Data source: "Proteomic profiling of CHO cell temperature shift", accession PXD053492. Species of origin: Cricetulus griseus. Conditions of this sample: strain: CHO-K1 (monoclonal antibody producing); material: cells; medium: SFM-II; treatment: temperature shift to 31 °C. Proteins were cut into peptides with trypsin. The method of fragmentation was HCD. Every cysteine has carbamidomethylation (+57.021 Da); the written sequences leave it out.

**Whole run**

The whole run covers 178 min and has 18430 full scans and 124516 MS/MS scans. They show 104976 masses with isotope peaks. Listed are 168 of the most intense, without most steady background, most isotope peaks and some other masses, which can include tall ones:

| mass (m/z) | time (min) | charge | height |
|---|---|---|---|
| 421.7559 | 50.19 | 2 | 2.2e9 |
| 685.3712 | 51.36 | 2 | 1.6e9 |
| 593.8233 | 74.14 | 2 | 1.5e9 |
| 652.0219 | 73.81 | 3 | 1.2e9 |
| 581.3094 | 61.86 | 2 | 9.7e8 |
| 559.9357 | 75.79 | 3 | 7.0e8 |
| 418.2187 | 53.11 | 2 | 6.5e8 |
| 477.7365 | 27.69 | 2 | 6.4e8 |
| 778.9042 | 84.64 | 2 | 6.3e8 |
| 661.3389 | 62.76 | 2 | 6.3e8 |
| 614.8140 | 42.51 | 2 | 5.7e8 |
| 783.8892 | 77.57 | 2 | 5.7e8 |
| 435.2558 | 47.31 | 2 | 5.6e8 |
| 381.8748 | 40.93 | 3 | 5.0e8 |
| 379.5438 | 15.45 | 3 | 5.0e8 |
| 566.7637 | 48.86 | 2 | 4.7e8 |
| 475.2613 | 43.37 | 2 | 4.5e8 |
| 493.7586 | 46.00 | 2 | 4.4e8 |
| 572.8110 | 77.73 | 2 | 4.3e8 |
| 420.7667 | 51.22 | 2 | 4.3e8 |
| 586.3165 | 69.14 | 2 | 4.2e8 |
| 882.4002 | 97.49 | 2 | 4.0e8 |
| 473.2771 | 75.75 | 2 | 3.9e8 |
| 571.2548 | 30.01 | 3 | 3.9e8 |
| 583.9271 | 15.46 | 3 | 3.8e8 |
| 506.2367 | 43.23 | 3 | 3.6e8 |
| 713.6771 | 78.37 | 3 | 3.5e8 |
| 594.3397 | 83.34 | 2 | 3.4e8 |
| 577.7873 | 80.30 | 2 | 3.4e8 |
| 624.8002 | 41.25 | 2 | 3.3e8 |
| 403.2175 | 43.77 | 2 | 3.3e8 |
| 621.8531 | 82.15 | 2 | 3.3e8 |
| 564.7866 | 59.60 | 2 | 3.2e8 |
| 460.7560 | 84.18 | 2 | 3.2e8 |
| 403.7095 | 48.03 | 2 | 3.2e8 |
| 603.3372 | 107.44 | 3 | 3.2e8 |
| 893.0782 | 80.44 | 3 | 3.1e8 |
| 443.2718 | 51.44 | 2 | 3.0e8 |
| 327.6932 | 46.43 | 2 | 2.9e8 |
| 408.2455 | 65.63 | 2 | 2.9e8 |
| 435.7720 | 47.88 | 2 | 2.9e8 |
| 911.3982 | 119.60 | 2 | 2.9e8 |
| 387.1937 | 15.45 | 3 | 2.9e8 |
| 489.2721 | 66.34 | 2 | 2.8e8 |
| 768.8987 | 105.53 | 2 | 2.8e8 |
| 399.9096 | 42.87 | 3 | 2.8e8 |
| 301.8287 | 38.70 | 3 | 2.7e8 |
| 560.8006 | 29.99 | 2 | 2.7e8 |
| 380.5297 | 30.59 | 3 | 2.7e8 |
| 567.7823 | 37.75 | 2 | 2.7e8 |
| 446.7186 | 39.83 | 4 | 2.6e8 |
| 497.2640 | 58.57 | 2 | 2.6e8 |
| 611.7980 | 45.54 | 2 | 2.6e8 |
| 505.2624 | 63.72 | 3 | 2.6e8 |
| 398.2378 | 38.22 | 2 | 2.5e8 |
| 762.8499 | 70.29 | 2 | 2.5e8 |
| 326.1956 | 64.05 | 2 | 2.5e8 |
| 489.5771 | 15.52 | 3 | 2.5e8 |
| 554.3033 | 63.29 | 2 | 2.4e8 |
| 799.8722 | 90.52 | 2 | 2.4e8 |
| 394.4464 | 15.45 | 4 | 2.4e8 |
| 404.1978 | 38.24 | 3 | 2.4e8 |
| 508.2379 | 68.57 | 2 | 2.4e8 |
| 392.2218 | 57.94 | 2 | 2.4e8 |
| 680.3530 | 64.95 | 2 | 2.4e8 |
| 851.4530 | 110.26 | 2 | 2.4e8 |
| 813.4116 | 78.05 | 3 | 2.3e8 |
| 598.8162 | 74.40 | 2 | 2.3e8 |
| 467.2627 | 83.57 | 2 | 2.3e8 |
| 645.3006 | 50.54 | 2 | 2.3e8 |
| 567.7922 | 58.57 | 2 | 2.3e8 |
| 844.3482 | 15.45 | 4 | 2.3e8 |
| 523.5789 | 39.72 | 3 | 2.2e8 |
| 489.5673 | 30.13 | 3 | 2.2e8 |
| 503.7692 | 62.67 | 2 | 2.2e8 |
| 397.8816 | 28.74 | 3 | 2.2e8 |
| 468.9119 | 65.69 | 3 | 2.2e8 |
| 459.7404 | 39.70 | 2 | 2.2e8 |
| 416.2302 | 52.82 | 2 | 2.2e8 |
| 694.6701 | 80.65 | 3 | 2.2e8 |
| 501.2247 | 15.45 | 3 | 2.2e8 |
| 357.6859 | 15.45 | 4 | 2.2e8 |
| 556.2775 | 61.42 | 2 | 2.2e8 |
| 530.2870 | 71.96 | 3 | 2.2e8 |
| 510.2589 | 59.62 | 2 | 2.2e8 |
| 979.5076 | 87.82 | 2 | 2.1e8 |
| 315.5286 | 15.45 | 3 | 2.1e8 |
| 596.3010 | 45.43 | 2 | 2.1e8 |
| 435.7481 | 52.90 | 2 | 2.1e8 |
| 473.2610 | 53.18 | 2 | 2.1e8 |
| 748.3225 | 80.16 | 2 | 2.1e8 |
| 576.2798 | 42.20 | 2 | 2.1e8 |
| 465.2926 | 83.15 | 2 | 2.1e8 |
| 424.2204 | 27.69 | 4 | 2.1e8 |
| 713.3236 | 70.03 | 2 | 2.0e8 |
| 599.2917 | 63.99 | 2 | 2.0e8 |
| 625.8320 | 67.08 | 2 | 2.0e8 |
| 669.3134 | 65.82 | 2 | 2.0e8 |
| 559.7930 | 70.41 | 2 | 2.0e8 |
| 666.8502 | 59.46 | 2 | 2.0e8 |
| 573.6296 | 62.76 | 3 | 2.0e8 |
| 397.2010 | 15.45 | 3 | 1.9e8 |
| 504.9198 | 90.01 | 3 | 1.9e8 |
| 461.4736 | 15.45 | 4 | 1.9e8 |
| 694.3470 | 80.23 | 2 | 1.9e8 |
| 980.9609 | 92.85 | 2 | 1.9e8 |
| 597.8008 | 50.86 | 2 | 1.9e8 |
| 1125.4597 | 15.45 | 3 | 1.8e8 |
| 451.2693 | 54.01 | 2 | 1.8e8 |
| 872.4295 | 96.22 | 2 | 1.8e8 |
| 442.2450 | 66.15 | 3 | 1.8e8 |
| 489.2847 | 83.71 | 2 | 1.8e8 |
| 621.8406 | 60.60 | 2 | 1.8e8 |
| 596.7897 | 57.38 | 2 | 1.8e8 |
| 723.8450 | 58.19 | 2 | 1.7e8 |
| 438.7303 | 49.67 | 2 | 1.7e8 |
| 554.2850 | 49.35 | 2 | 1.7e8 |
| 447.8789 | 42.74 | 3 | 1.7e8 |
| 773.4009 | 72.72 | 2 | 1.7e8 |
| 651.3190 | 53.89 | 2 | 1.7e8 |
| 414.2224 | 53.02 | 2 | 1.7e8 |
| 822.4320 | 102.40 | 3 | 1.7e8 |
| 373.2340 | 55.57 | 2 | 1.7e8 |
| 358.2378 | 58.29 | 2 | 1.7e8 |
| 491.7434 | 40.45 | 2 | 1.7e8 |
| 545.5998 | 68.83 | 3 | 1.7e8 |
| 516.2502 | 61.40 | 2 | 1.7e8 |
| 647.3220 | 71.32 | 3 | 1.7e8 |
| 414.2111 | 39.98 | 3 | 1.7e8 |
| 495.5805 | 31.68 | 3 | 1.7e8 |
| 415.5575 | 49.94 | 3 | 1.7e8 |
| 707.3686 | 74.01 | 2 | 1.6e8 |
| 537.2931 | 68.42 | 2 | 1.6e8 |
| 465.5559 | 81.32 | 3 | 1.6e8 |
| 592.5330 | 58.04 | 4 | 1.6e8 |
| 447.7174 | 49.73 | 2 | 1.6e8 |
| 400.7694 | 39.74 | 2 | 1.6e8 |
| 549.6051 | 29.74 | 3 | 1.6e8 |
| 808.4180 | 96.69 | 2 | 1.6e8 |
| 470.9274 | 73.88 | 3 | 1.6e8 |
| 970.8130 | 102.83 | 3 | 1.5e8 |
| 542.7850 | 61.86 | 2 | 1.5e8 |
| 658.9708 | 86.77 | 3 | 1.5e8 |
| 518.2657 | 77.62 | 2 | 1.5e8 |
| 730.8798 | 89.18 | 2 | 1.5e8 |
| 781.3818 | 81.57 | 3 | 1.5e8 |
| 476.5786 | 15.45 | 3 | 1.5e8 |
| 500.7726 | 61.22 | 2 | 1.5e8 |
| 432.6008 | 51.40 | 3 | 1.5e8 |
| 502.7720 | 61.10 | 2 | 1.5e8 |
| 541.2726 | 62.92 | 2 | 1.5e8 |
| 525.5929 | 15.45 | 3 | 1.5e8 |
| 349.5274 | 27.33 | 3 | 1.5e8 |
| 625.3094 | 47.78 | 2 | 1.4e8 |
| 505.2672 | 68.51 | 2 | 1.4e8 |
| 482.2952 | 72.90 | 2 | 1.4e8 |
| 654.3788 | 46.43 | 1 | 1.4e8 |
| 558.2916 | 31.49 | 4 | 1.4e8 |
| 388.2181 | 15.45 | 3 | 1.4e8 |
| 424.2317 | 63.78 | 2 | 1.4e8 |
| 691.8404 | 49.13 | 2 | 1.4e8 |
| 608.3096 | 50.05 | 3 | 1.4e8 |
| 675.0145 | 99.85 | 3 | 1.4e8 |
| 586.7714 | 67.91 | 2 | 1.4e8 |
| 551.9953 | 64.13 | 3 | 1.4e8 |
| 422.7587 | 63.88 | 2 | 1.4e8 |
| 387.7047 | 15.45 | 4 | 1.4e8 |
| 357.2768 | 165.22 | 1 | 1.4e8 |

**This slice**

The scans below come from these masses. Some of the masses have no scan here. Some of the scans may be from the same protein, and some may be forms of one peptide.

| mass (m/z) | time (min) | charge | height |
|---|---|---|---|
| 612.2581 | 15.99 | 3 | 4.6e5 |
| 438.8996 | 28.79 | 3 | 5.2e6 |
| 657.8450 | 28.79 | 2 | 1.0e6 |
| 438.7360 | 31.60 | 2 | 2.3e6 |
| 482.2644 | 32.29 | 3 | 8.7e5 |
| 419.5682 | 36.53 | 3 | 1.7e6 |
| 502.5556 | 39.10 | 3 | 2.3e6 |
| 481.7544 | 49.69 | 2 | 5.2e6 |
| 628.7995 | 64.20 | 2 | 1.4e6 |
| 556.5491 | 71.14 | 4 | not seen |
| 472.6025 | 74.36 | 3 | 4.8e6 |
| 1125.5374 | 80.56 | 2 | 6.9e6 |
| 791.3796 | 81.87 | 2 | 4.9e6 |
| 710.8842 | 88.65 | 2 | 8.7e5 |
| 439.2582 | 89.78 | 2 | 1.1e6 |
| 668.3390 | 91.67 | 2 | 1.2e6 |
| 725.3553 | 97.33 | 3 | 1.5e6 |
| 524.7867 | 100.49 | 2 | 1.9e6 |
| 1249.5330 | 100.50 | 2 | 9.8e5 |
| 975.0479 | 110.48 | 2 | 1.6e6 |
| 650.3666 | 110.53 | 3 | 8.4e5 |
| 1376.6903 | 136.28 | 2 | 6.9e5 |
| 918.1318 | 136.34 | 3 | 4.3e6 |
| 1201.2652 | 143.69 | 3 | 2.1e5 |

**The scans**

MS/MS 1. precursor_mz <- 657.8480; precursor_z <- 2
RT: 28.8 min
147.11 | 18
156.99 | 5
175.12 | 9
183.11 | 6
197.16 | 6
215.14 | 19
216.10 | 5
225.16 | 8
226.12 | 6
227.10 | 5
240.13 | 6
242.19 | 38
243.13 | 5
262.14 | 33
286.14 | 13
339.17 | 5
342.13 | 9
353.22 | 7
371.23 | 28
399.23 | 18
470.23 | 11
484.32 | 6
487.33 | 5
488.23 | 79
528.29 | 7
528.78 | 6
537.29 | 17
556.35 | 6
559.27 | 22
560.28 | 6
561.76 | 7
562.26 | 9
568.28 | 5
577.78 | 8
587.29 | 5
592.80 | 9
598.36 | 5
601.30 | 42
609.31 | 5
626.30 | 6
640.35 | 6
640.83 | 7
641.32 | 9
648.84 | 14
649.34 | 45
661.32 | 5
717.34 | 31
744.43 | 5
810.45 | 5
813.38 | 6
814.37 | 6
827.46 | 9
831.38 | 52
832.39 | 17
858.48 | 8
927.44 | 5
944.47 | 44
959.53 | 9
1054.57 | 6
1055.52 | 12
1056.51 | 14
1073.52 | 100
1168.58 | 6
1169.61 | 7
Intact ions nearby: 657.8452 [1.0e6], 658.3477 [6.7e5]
Annotated peaks:
* 147.11 = y1
* 262.14 = y2
* 488.23 = y4
* 559.27 = y5
* 717.34 = y7
* 831.38 = y8
* 944.47 = y9
* 1073.52 = y10
* 601.30 = y11++
* 242.19 = b2
* 371.23 = b3
* 484.32 = b4
* 598.36 = b5
* 827.46 = b8
* 1168.58 = b11
* 470.23 = y4-H2O
* 813.38 = y8-H2O
* 814.37 = y8-NH3
* 927.44 = y9-NH3
* 1055.52 = y10-H2O
* 592.80 = y11-NH3++
* 225.16 = b2-NH3
* 353.22 = b3-H2O
* 648.84 = precursor-H2O++
* 649.34 = precursor-NH3++
* 215.14 = int. EL-CO
* 227.10 = int. PE
* 243.13 = int. EL
* 342.13 = int. PED
Top candidate: LKELNGTAPEDK (very high, 99%)
From: Phospholipase A-2-activating protein (Plaa, G3HH63)

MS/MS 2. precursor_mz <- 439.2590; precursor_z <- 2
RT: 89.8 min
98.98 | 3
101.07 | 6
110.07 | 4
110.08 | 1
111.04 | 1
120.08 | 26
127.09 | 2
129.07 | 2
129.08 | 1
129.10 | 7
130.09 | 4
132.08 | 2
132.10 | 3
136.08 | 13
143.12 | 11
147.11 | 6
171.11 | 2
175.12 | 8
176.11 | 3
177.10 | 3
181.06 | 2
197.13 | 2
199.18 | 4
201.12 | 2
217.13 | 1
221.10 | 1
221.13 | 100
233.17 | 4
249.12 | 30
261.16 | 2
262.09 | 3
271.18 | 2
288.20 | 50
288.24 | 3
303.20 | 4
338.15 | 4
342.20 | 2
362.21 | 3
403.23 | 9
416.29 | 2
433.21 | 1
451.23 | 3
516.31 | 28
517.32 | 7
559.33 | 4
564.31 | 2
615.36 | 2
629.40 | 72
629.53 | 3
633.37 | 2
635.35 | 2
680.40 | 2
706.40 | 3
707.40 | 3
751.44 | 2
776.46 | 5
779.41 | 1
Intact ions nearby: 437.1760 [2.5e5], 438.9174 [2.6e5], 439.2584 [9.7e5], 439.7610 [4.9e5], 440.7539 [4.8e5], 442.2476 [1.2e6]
Annotated peaks:
* 175.12 = y1
* 288.20 = y2
* 516.31 = y4
* 629.40 = y5
* 776.46 = y6
* 249.12 = b2
* 362.21 = b3
* 271.18 = y2-NH3
* 221.13 = a2
* 233.17 = int. FL-CO
* 261.16 = int. FL
* 342.20 = int. LDI
* 120.08 = imm(F)
Top candidate: TFLDILR (moderate, 80%); TFLIDLR (very low, 5%)
The order of two neighbouring residues is in doubt.
From: Zinc finger with KRAB and SCAN domains 2 (LOC113831970, A0A8C2MW60), if the peptide is right

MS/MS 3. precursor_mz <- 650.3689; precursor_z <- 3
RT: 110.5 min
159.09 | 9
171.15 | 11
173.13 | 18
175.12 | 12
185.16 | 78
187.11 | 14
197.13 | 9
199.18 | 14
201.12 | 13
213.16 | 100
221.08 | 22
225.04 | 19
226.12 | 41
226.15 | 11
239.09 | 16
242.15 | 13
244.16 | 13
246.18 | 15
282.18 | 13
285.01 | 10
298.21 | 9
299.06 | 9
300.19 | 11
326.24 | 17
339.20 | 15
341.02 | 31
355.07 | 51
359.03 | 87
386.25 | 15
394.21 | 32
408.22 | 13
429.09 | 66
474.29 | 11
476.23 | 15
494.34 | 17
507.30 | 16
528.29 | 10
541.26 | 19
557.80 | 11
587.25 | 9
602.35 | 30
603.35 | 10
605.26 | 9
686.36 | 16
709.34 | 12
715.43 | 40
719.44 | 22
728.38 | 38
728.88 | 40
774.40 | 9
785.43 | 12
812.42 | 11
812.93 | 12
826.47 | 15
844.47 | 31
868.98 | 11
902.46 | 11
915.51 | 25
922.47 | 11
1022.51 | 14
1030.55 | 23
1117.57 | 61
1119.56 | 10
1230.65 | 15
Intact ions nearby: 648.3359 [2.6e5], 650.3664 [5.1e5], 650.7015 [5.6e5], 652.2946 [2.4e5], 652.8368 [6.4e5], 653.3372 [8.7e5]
Annotated peaks:
* 246.18 = y2
* 173.13 = y3++
* 474.29 = y4
* 602.35 = y5
* 715.43 = y6
* 844.47 = y7
* 915.51 = y8
* 1030.55 = y9
* 1117.57 = y10
* 1230.65 = y11
* 728.38 = y13++
* 868.98 = y16++
* 213.16 = b2
* 326.24 = b3
* 494.34 = b5
* 719.44 = b7
* 826.47 = y7-H2O
* 185.16 = a2
* 201.12 = int. IS
* 226.12 = int. PQ
* 242.15 = int. QI
* 282.18 = int. LPA
* 394.21 = int. PAPQ
* 507.30 = int. PAPQI
* 541.26 = int. PQISD
* 728.88 = y13++ isotope
Top candidate: LVLPAPQISDAELQEVVK (very high, 99%)
From: Cell division cycle 5-like protein (Cdc5l, A0A9J7EZX4)

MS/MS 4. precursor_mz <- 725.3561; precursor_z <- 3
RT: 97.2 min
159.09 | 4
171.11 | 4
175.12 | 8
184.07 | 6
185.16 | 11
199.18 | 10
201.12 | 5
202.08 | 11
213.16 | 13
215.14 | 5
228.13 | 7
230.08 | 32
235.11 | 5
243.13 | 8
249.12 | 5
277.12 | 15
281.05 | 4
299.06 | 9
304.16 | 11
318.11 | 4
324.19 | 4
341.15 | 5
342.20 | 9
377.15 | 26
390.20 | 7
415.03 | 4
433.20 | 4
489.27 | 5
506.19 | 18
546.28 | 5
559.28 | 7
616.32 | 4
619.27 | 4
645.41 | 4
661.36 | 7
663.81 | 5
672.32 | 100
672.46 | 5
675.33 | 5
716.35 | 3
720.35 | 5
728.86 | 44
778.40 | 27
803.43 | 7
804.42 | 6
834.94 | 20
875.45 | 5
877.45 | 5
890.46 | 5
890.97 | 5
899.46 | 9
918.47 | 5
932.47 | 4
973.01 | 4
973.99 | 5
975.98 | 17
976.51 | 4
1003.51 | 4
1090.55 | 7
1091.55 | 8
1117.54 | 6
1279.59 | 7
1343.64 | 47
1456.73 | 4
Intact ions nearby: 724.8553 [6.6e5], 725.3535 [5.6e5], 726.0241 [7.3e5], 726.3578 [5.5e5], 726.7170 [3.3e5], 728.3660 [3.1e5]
Annotated peaks:
* 175.12 = y1
* 304.16 = y2
* 433.20 = y3
* 546.28 = y4
* 675.33 = y5
* 803.43 = y6
* 932.47 = y7
* 1003.51 = y8
* 1117.54 = y9
* 559.28 = y9++
* 1343.64 = y11
* 672.32 = y11++
* 1456.73 = y12
* 728.86 = y12++
* 778.40 = y13++
* 834.94 = y14++
* 899.46 = y15++
* 973.01 = y16++
* 230.08 = b2
* 377.15 = b3
* 506.19 = b4
* 619.27 = b5
* 663.81 = y11-NH3++
* 720.35 = y12-NH3++
* 890.46 = y15-H2O++
* 202.08 = a2
* 185.16 = int. IV-CO
* 213.16 = int. IV
* 215.14 = int. EI-CO
* 243.13 = int. EI
* 249.12 = int. FE-CO
* 277.12 = int. FE
* 324.19 = int. EIV-H2O
* 341.15 = int. PEN
* 342.20 = int. EIV
* 390.20 = int. FEI
* 489.27 = int. FEIV
Top candidate: NDFEIVLPENAEKELEER (very high, 99%)
From: Cell division cycle 5-like protein (Cdc5l, A0A9J7EZX4)

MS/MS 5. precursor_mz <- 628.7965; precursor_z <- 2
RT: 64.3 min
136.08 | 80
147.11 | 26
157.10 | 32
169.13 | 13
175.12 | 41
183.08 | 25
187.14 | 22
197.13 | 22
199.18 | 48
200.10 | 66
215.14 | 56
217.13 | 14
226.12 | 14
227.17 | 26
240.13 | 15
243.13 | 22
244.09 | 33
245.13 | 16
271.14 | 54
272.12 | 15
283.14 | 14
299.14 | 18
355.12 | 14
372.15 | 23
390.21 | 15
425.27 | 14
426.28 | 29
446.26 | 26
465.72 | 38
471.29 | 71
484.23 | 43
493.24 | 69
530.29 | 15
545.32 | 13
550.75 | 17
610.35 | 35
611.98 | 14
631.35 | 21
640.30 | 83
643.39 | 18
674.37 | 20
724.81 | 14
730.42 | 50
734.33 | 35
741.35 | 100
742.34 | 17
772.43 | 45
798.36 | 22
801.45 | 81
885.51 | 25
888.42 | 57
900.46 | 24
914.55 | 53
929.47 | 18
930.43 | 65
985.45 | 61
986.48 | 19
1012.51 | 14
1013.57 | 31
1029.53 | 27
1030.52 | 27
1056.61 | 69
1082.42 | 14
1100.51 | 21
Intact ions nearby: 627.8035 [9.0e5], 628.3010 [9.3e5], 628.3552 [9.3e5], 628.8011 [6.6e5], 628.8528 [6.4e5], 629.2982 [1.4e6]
Annotated peaks:
* 175.12 = y1
* 640.30 = y6
* 741.35 = y7
* 888.42 = y8
* 493.24 = y9++
* 1100.51 = y10
* 550.75 = y10++
* 157.10 = b2
* 272.12 = b3
* 484.23 = y9-H2O++
* 136.08 = imm(Y)
Top candidate: GVDPFTGSSAYR (very high, 99%)
From: Phospholipase A-2-activating protein (Plaa, G3HH63)

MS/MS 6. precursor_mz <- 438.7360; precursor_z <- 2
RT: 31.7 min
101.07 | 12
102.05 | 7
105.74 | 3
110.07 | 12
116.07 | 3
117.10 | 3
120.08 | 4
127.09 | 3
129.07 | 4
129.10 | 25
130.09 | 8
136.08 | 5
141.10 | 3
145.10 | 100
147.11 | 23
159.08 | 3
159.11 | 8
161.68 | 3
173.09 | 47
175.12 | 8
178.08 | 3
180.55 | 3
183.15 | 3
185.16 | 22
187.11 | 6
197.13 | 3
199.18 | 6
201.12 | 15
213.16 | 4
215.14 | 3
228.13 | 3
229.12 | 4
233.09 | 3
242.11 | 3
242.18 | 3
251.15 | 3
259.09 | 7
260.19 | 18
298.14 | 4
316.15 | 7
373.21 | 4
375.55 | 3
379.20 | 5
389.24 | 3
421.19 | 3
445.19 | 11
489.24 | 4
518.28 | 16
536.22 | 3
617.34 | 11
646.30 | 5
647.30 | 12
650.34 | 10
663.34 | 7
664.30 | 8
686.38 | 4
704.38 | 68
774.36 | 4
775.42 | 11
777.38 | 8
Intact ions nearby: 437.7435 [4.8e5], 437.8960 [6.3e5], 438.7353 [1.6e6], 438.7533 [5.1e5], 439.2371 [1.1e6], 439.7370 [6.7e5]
Annotated peaks:
* 147.11 = y1
* 260.19 = y2
* 389.24 = y3
* 518.28 = y4
* 617.34 = y5
* 704.38 = y6
* 775.42 = y7
* 173.09 = b2
* 129.10 = y1-H2O
* 130.09 = y1-NH3
* 242.18 = y2-H2O
* 686.38 = y6-H2O
* 379.20 = y7-H2O++
* 242.11 = b3-H2O
* 145.10 = a2
* 159.08 = int. AS
* 159.11 = int. SV-CO
* 187.11 = int. SV
* 259.09 = int. EE
* 298.14 = int. SVE-H2O
* 316.15 = int. SVE
* 445.19 = int. SVEE
* 102.05 = imm(E)
Top candidate: TASVEEIK (very high, 99%)
From: Phospholipase A-2-activating protein (Plaa, G3HH63)

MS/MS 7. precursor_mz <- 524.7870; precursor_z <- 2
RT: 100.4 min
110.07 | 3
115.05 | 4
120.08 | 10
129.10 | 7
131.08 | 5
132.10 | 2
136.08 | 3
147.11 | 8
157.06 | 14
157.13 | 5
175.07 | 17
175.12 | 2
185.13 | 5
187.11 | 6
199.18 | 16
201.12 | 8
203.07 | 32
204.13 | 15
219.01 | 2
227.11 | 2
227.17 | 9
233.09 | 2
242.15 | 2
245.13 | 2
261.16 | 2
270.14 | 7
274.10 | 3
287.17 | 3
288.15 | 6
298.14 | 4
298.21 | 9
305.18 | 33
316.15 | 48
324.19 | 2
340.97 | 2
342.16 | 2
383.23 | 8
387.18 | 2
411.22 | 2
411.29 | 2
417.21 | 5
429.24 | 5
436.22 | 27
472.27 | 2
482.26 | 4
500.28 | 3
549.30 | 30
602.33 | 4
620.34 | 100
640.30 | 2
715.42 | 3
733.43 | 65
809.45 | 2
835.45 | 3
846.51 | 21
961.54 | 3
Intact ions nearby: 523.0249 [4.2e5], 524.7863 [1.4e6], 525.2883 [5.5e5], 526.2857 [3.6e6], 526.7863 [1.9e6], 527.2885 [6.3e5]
Annotated peaks:
* 147.11 = y1
* 620.34 = y5
* 733.43 = y6
* 961.54 = y8
* 201.12 = b2
* 316.15 = b3
* 429.24 = b4
* 129.10 = y1-H2O
* 245.13 = y4-H2O++
* 602.33 = y5-H2O
* 715.42 = y6-H2O
* 472.27 = y8-H2O++
* 298.14 = b3-H2O
* 411.22 = b4-H2O
* 288.15 = a3
* 199.18 = int. LI-CO
* 227.17 = int. LI
Top candidate: SLDLISWSK (moderate, 70%)
From: N-acetyllactosaminide beta-1,6-N-acetylglucosaminyl-transferase (A0A8C2M031), if the peptide is right

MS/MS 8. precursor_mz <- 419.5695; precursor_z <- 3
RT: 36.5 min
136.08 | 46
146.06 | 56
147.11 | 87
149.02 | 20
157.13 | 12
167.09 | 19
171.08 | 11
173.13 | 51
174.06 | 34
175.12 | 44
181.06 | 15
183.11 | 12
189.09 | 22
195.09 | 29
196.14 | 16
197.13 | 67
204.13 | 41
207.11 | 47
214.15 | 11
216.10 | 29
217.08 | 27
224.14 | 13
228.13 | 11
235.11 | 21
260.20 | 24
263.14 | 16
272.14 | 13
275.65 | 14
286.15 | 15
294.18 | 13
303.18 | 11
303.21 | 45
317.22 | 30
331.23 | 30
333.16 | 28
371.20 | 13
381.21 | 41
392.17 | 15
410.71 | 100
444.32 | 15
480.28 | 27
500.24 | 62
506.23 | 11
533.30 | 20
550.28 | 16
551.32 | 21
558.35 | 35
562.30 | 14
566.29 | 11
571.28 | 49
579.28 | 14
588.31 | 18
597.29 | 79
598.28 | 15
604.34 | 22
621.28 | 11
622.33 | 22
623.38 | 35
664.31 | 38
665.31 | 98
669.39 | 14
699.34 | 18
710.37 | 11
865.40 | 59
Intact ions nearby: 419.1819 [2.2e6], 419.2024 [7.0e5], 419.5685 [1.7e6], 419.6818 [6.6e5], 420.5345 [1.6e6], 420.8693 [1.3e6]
Annotated peaks:
* 147.11 = y1
* 260.20 = y2
* 331.23 = y3
* 444.32 = y4
* 558.35 = y5
* 371.20 = b3
* 500.24 = b4
* 571.28 = b5
* 286.15 = b5++
* 699.34 = b6
* 669.39 = y6-NH3
Top candidate: VRDEAQNLALK (very high, 99%)
From: CLIP-associating protein 2 isoform X12 (Clasp2, A0A9J7GUV6)
Likely also present: M(+15.99)KETAEAYLGK/3 at m/z 419.54, with y2 204.13, y3 317.22, y4 480.28, b4 506.23, y5 551.32

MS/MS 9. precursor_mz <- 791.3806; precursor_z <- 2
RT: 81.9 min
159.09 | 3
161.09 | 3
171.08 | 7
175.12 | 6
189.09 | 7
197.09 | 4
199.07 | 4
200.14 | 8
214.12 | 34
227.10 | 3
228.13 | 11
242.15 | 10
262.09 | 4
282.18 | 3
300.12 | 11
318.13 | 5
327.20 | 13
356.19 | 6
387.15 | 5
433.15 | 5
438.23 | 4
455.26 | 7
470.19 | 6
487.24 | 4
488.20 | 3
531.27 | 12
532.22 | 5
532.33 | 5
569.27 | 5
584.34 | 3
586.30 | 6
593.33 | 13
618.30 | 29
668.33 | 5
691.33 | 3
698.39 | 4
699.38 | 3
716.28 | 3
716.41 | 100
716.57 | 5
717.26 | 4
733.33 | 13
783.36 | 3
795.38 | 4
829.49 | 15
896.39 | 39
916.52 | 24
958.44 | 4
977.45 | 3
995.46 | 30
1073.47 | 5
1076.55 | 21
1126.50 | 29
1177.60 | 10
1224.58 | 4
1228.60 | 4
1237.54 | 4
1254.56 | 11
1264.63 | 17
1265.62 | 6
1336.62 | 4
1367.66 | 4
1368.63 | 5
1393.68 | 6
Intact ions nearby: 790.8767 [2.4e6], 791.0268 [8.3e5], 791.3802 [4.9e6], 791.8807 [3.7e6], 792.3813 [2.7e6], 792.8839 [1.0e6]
Annotated peaks:
* 175.12 = y1
* 532.33 = y4
* 716.41 = y6
* 829.49 = y7
* 916.52 = y8
* 1076.55 = y9
* 1177.60 = y10
* 1264.63 = y11
* 1393.68 = y12
* 189.09 = b2
* 318.13 = b3
* 699.38 = y6-NH3
* 171.08 = b2-H2O
* 300.12 = b3-H2O
* 387.15 = b4-H2O
* 488.20 = b5-H2O
* 161.09 = a2
Top candidate: TSESTCSLPSPFLR (very high, 99%)
From: Proteasome assembly chaperone 1 (Psmg1, G3I054)

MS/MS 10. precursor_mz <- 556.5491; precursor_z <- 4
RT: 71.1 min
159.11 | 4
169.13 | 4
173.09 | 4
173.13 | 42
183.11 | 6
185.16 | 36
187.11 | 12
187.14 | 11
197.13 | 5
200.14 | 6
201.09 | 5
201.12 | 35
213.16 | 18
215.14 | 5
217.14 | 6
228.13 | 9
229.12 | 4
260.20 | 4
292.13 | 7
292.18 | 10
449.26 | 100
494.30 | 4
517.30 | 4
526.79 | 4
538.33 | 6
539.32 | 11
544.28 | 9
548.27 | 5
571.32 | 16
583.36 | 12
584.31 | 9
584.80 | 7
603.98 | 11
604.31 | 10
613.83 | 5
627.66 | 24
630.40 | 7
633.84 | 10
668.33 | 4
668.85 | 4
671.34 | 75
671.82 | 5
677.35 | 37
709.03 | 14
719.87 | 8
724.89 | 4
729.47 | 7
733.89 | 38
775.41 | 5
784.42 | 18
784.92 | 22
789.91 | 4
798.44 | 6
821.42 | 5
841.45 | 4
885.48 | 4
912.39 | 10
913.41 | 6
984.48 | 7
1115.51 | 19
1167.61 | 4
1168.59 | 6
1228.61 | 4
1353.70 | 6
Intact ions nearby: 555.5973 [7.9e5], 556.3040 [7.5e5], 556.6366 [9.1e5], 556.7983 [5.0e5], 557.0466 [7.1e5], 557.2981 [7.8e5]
Annotated peaks:
* 583.36 = y5
* 292.18 = y5++
* 841.45 = y15++
* 229.12 = b2
* 1353.70 = b12
* 677.35 = b12++
* 668.33 = b12-H2O++
* 668.85 = b12-NH3++
* 201.12 = a2
Top candidate: DLLAEQQPHHLATSVPLTPR (low, 60%)
From: Endonuclease/exonuclease/phosphatase family domain-containing protein 1 (Eepd1, G3HTJ3), if the peptide is right

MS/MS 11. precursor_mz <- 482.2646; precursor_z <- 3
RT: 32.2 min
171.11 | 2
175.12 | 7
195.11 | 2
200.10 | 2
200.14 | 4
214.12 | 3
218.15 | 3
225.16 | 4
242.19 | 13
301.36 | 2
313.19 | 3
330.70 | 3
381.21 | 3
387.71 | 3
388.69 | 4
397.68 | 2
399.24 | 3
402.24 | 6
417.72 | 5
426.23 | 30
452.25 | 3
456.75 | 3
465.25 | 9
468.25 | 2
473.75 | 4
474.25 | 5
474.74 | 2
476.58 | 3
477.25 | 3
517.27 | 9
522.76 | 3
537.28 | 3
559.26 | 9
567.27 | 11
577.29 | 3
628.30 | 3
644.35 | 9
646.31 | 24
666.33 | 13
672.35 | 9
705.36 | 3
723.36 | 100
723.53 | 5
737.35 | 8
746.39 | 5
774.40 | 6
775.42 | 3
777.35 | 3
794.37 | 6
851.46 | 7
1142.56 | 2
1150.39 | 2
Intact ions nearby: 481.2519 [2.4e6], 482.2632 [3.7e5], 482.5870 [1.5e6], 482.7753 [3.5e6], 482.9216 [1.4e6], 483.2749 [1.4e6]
Annotated peaks:
* 175.12 = y1
* 402.24 = y3
* 517.27 = y4
* 646.31 = y5
* 774.40 = y6
* 387.71 = y6++
* 628.30 = y5-H2O
* 476.58 = precursor-NH3+++
Top candidate: RLQCLKEDVQR (high, 90%)
From: a variant or close relative of Cell division cycle 5-like protein (Cdc5l, A0A9J7EZX4)
Likely also present: LKGVGESFK/2 at m/z 482.77, with b2 242.19, y3 381.21, y5 567.27, y7 723.36, y8 851.46

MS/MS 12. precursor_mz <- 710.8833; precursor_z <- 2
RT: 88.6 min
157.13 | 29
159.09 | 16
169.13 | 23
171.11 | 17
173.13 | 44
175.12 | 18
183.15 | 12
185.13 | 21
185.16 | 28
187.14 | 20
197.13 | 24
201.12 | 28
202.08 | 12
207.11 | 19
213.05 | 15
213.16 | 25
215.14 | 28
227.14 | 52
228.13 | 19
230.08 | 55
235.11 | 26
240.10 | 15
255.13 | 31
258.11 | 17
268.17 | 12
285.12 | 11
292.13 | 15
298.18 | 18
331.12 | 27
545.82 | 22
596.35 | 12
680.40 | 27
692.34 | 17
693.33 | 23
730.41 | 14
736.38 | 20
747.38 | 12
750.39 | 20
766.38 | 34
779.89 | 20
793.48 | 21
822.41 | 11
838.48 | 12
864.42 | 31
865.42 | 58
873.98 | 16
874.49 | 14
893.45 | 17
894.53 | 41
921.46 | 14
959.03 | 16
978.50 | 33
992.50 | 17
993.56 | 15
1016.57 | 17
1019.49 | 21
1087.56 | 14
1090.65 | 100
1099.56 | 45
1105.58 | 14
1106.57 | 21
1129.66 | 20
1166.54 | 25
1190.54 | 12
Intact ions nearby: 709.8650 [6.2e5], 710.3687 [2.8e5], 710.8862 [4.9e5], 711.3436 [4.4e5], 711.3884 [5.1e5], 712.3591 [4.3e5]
Annotated peaks:
* 680.40 = y6
* 793.48 = y7
* 894.53 = y8
* 1090.65 = y10
* 545.82 = y10++
* 596.35 = y11++
* 230.08 = b2
* 331.12 = b3
* 213.05 = b2-NH3
* 202.08 = a2
* 298.18 = int. TPV
Top candidate: NDTPVTLGVYLTK (moderate, 75%)
From: U4/U6 small nuclear ribonucleoprotein Prp3 (Prpf3, G3H2W0), if the peptide is right

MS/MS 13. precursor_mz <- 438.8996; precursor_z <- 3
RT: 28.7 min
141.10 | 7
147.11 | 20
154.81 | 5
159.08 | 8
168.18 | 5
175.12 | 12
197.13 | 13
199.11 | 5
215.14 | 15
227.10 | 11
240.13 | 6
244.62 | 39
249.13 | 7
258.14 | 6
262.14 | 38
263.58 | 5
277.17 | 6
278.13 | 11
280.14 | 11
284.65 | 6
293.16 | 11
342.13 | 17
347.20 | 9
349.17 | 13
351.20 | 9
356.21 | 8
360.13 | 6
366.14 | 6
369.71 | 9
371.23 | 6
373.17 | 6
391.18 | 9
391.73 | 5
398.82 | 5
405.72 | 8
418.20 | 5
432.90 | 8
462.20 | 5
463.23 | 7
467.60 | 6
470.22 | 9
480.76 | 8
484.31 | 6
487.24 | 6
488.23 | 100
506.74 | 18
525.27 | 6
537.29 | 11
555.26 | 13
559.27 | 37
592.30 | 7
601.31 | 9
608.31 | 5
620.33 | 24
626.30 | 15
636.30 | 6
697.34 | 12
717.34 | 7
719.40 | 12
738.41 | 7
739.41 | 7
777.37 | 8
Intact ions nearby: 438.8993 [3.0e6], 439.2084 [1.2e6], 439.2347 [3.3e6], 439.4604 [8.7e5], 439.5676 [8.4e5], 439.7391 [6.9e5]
Same neutral mass as scan 1, in a different charge state and at about the same time. Recurring here: scan 1's b3, b4, y1, y2, y4, y5, y7 and y11++.
Annotated peaks:
* 147.11 = y1
* 262.14 = y2
* 391.18 = y3
* 488.23 = y4
* 244.62 = y4++
* 559.27 = y5
* 280.14 = y5++
* 717.34 = y7
* 601.31 = y11++
* 371.23 = b3
* 484.31 = b4
* 373.17 = y3-H2O
* 470.22 = y4-H2O
* 592.30 = y11-H2O++
* 738.41 = b7-H2O
* 739.41 = b7-NH3
* 369.71 = b7-H2O++
* 405.72 = b8-NH3++
* 432.90 = precursor-H2O+++
* 159.08 = int. GT
* 199.11 = int. PE-CO
* 227.10 = int. PE
* 240.13 = int. KE-H2O
* 258.14 = int. KE
* 342.13 = int. PED
Top candidate: LKELNGTAPEDK (very high, 99%)
From: Phospholipase A-2-activating protein (Plaa, G3HH63)

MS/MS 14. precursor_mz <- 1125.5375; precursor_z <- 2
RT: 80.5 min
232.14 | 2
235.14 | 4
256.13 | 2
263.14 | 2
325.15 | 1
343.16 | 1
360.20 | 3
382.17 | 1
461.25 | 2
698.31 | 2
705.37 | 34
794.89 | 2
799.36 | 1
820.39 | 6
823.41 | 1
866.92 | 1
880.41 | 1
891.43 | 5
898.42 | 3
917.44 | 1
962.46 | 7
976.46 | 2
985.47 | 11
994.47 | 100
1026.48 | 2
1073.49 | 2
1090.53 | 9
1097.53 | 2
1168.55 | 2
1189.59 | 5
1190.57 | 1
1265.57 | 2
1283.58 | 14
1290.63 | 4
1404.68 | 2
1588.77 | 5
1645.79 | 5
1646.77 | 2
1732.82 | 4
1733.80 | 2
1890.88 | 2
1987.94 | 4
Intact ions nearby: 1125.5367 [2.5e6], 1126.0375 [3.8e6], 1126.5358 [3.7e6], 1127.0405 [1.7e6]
Annotated peaks:
* 232.14 = y2
* 461.25 = y5
* 705.37 = y7
* 820.39 = y8
* 891.43 = y9
* 962.46 = y10
* 1090.53 = y11
* 1189.59 = y12
* 1290.63 = y13
* 1404.68 = y14
* 1588.77 = y16
* 794.89 = y16++
* 1645.79 = y17
* 1732.82 = y18
* 866.92 = y18++
* 917.44 = y19++
* 1987.94 = y21
* 994.47 = y21++
* 263.14 = b2
* 1890.88 = b19
* 1073.49 = y11-NH3
* 985.47 = y21-H2O++
* 235.14 = a2
* 256.13 = int. PGT
* 343.16 = int. PGTS
Top candidate: YVPGTSGPSNTVQAADPFTGAGR (very high, 99%)
From: Phospholipase A-2-activating protein (Plaa, G3HH63)

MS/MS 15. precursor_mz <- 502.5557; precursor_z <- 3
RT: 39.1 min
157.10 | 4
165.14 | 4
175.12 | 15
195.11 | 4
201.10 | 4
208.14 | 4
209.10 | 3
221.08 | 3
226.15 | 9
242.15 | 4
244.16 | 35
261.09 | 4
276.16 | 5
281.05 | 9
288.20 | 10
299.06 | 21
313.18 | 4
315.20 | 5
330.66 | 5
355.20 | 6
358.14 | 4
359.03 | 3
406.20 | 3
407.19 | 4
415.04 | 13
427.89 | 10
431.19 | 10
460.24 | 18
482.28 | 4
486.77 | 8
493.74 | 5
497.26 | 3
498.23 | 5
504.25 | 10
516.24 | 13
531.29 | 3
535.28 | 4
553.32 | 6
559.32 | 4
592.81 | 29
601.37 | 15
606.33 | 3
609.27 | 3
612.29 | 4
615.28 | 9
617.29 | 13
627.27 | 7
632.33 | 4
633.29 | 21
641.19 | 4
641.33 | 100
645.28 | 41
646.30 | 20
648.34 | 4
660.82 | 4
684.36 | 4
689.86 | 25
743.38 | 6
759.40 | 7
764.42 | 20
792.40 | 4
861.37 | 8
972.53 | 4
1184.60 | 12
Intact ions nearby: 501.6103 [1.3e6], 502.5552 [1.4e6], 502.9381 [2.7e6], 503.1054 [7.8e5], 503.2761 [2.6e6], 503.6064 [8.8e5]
Annotated peaks:
* 244.16 = y2
* 504.25 = y4
* 633.29 = y5
* 861.37 = y7
* 431.19 = y7++
* 516.24 = b4
* 645.28 = b5
* 355.20 = y3-H2O
* 615.28 = y5-H2O
* 498.23 = b4-H2O
* 627.27 = b5-H2O
* 617.29 = a5
* 358.14 = int. EPM
Top candidate: ERTEEPMEMEPK (high, 90%)
From: Chromodomain-helicase-DNA-binding protein 4 (Chd4, A0A9J7GE95)
Likely also present: KPPPDAHYVEVVR/3 at m/z 502.94, with y1 175.12, b2 226.15, y5 601.37, b7 743.38, y8 972.53, y10 1184.60

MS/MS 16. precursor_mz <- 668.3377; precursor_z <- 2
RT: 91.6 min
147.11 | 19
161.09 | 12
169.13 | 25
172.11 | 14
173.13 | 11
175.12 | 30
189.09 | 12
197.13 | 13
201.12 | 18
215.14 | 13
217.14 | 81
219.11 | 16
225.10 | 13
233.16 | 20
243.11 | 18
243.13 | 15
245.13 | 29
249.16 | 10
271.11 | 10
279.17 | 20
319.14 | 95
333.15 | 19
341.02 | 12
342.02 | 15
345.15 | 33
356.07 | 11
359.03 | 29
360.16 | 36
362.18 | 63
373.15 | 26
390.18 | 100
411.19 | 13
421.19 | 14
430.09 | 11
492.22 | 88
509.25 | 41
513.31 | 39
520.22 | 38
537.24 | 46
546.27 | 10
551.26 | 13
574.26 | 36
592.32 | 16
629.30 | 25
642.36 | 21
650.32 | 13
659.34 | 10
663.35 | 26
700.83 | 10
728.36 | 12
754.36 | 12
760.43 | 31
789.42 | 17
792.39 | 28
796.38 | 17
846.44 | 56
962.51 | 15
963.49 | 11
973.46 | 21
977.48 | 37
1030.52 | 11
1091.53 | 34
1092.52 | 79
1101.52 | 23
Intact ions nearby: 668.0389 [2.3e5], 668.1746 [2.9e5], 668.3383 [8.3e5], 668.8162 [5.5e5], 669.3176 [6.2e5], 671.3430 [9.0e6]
Annotated peaks:
* 175.12 = y1
* 592.32 = y5
* 663.35 = y6
* 792.39 = y7
* 962.51 = y9
* 245.13 = b2
* 217.14 = a2
* 659.34 = precursor-H2O++
Top candidate: LMEGLEAFAQAR (high, 90%)
From: N-alpha-acetyltransferase 80 (Naa80, G3H8C6)

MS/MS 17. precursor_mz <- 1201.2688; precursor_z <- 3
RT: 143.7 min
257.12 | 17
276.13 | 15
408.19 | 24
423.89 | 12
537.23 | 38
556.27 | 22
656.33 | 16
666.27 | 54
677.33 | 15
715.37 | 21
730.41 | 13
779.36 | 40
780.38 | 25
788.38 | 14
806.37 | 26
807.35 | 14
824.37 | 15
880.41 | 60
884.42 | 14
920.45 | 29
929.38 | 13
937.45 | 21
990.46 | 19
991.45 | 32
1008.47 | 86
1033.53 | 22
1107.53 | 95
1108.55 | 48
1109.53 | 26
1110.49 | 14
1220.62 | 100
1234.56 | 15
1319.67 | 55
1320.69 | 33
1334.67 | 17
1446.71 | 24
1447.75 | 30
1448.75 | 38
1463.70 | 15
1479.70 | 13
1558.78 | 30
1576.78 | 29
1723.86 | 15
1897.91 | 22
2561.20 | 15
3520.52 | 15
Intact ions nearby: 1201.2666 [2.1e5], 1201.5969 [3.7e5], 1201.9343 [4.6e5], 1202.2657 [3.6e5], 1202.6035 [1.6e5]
Annotated peaks:
* 408.19 = y3
* 537.23 = y4
* 666.27 = y5
* 779.36 = y6
* 880.41 = y7
* 1008.47 = y8
* 1107.53 = y9
* 1220.62 = y10
* 1319.67 = y11
* 1447.75 = y12
* 824.37 = b8
* 937.45 = b9
* 1334.67 = b13
* 990.46 = y8-H2O
* 991.45 = y8-NH3
* 715.37 = y12-H2O++
* 1558.78 = y13-NH3
* 556.27 = b6-H2O
* 806.37 = b8-H2O
* 807.35 = b8-NH3
* 920.45 = b9-NH3
* 1033.53 = b10-NH3
* 1446.71 = b14-NH3
* 257.12 = int. QQ
* 276.13 = int. FQ
* 1448.75 = y12 isotope
Top candidate: LSSANTSYLLGNLEEISSFQQVLVQTLEECTK (high, 90%)
From: Rho guanine nucleotide exchange factor (Arhgef7, A0A8C2QC35)

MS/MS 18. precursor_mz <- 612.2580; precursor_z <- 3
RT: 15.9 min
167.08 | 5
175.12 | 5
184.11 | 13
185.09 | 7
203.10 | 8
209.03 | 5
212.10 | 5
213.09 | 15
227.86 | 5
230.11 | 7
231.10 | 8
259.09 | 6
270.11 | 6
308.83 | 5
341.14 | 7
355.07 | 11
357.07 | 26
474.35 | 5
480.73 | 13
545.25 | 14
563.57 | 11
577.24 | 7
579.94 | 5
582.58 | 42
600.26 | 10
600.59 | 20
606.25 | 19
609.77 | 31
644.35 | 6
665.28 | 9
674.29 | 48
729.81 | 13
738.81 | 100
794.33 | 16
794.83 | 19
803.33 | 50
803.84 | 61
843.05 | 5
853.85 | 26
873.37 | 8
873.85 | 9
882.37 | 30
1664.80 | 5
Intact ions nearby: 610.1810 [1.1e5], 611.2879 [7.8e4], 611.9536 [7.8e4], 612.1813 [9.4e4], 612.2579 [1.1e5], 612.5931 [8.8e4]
Annotated peaks:
* 175.12 = y1
* 480.73 = y7++
* 545.25 = y8++
* 609.77 = y9++
* 674.29 = y10++
* 738.81 = y11++
* 803.33 = y12++
* 853.85 = y13++
* 882.37 = y14++
* 230.11 = b3
* 729.81 = y11-H2O++
* 794.33 = y12-H2O++
* 873.85 = y14-NH3++
* 212.10 = b3-H2O
* 341.14 = b4-H2O
* 606.25 = precursor-H2O+++
* 203.10 = int. TE-CO
* 213.09 = int. TE-H2O
* 231.10 = int. TE
* 259.09 = int. EE
* 794.83 = y12-H2O++ isotope
* 803.84 = y12++ isotope
Top candidate: AGTEEEEEEEEQNRR (very high, 99%)
From: Proteasome assembly chaperone 1 (Psmg1, G3I054)

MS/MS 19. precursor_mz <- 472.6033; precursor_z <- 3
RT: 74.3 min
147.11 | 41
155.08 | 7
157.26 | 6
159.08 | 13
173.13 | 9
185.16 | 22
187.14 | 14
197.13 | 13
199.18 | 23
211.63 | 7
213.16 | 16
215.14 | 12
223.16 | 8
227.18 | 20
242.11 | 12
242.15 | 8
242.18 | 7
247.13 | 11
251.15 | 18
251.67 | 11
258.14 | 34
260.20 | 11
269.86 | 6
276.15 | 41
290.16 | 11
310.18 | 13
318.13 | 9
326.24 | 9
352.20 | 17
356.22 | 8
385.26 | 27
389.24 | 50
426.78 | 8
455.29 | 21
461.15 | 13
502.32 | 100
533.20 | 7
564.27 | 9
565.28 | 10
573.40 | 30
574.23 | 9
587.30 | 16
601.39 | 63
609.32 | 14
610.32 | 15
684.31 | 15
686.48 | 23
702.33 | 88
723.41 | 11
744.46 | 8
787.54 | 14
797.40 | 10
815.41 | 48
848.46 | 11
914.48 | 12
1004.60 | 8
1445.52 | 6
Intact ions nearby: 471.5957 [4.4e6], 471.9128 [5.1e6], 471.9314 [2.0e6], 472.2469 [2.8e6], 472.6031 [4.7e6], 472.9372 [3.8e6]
Annotated peaks:
* 147.11 = y1
* 276.15 = y2
* 389.24 = y3
* 502.32 = y4
* 251.67 = y4++
* 601.39 = y5
* 242.18 = b2
* 587.30 = b5
* 702.33 = b6
* 815.41 = b7
* 914.48 = b8
* 258.14 = y2-H2O
* 684.31 = b6-H2O
* 797.40 = b7-H2O
* 185.16 = int. LV-CO
* 187.14 = int. LT-CO
* 197.13 = int. LT-H2O
* 199.18 = int. LL-CO
* 213.16 = int. LV
* 215.14 = int. LT
* 227.18 = int. LL
* 326.24 = int. LVL
* 461.15 = int. TEDD
Top candidate: KLTEDDLVLLEK (very high, 99%)
From: Phospholipase A-2-activating protein (Plaa, G3HH63)

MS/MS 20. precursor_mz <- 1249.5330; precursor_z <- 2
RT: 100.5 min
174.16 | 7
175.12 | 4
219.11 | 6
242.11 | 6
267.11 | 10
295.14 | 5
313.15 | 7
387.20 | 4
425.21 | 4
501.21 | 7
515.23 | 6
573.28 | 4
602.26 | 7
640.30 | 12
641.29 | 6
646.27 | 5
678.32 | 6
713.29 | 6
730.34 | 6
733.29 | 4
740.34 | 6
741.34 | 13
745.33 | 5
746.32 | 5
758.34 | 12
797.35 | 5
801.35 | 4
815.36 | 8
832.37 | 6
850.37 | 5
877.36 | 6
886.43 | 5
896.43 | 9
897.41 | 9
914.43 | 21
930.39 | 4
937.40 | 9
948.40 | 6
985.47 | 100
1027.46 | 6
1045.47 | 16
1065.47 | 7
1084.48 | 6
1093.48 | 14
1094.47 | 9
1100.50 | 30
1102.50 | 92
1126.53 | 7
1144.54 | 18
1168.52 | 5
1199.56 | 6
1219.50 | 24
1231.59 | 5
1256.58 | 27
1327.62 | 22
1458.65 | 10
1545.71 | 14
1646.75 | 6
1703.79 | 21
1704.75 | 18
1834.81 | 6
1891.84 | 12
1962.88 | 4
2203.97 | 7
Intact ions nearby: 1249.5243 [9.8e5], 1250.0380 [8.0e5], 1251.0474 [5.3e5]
Relative to scan 5, this peptide measures about 1241.47 Da heavier. Recurring here: scan 5's y1, y6, y7 and y10.
Annotated peaks:
* 175.12 = y1
* 640.30 = y6
* 741.34 = y7
* 985.47 = y9
* 1100.50 = y10
* 1199.56 = y11
* 1256.58 = y12
* 1327.62 = y13
* 1458.65 = y14
* 1545.71 = y15
* 1646.75 = y16
* 1703.79 = y17
* 1834.81 = y18
* 1891.84 = y19
* 1962.88 = y20
* 2203.97 = y23
* 1102.50 = y23++
* 815.36 = y16-NH3++
* 937.40 = y19-H2O++
* 1093.48 = y23-H2O++
* 646.27 = b7-H2O
* 267.11 = a2
* 242.11 = int. PGS
* 313.15 = int. PGSA
* 501.21 = int. PGSAGM
Top candidate: YMPGSAGMGTSMAGVDPFTGSSAYR (very high, 99%)
From: Phospholipase A-2-activating protein (Plaa, G3HH63)

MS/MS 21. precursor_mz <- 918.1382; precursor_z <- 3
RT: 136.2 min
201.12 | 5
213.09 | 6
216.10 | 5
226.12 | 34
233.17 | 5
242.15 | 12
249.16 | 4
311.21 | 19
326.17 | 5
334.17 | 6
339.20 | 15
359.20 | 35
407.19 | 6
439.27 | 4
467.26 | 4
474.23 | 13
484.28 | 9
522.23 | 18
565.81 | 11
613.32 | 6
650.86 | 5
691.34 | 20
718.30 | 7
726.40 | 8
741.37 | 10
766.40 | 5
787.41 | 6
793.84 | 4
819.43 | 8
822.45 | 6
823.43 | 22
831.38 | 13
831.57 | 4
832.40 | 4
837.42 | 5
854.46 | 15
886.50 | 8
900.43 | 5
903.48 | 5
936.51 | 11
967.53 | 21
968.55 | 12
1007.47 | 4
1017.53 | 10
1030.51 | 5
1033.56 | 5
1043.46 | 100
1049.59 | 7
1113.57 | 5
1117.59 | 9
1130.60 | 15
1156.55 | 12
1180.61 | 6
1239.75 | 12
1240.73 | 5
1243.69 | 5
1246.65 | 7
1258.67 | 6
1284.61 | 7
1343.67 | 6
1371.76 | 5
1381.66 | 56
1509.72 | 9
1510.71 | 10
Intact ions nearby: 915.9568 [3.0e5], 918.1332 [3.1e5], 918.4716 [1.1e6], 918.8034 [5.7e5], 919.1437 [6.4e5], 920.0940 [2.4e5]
Annotated peaks:
* 359.20 = y3
* 474.23 = y4
* 718.30 = y6
* 831.38 = y7
* 1043.46 = y9
* 522.23 = y9++
* 1156.55 = y10
* 1284.61 = y12
* 1381.66 = y13
* 691.34 = y13++
* 1509.72 = y15
* 242.15 = b2
* 741.37 = b7
* 854.46 = b8
* 967.53 = b9
* 1130.60 = b10
* 1243.69 = b11
* 1371.76 = b13
* 407.19 = y7-H2O++
* 1113.57 = b10-NH3
* 213.09 = int. PD
* 226.12 = int. GAP
* 334.17 = int. YLG
* 339.20 = int. LGAP
* 1510.71 = y15 isotope
Top candidate: LQAGEELLLYLGAPGAIPDLEDDPSR (very high, 99%)
From: CLIP-associating protein 2 isoform X12 (Clasp2, A0A9J7GUV6)

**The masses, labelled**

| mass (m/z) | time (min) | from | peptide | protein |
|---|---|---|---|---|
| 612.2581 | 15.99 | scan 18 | AGTEEEEEEEEQNRR | Psmg1 |
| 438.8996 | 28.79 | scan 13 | LKELNGTAPEDK | Plaa |
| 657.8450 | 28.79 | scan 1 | LKELNGTAPEDK | Plaa |
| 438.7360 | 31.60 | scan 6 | TASVEEIK | Plaa |
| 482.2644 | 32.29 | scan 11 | RLQCLKEDVQR | a variant or close relative of Cdc5l |
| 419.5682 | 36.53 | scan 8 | VRDEAQNLALK | Clasp2 |
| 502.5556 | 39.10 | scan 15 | ERTEEPMEMEPK | Chd4 |
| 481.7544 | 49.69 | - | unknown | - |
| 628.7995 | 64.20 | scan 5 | GVDPFTGSSAYR | Plaa |
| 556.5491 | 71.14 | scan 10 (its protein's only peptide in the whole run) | DLLAEQQPHHLATSVPLTPR (uncertain) | Eepd1, if the peptide is right (rests on one peptide) |
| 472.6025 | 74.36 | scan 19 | KLTEDDLVLLEK | Plaa |
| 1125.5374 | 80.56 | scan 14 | YVPGTSGPSNTVQAADPFTGAGR | Plaa |
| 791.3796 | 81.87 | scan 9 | TSESTCSLPSPFLR | Psmg1 |
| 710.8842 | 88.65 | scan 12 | NDTPVTLGVYLTK (uncertain) | Prpf3, if the peptide is right |
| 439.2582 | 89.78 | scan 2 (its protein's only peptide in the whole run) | TFLDILR (uncertain) | Zinc finger with KRAB and SCAN domains 2 (A0A8C2MW60), if the peptide is right (rests on one peptide) |
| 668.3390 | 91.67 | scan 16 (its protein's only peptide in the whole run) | LMEGLEAFAQAR | Naa80 (rests on one peptide) |
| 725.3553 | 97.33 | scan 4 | NDFEIVLPENAEKELEER | Cdc5l |
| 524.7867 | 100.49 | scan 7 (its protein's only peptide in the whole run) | SLDLISWSK (uncertain) | N-acetyllactosaminide beta-1,6-N-acetylglucosaminyl-transferase (A0A8C2M031), if the peptide is right (rests on one peptide) |
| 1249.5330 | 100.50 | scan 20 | YMPGSAGMGTSMAGVDPFTGSSAYR | Plaa |
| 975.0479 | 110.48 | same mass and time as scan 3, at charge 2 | LVLPAPQISDAELQEVVK | Cdc5l |
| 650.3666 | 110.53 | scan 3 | LVLPAPQISDAELQEVVK | Cdc5l |
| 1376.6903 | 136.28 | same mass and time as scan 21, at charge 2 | LQAGEELLLYLGAPGAIPDLEDDPSR | Clasp2 |
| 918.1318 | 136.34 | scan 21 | LQAGEELLLYLGAPGAIPDLEDDPSR | Clasp2 |
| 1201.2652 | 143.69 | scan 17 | LSSANTSYLLGNLEEISSFQQVLVQTLEECTK | Arhgef7 |

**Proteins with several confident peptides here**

- Scans 1, 5, 6, 13, 14, 19 and 20: 6 peptides of Phospholipase A-2-activating protein (Plaa, G3HH63). These scans cover residues 304-311, 477-524 and 555-578 of its 795 residues.
- Scans 3, 4 and 11: 3 peptides of Cell division cycle 5-like protein (Cdc5l, A0A9J7EZX4) or of its close relatives.
- Scans 8 and 21: 2 peptides of CLIP-associating protein 2 isoform X12 (Clasp2, A0A9J7GUV6). These scans cover residues 22-47 and 107-117 of its 1528 residues.
- Scans 9 and 18: 2 peptides of Proteasome assembly chaperone 1 (Psmg1, G3I054). These scans cover residues 16-30 and 178-191 of its 289 residues.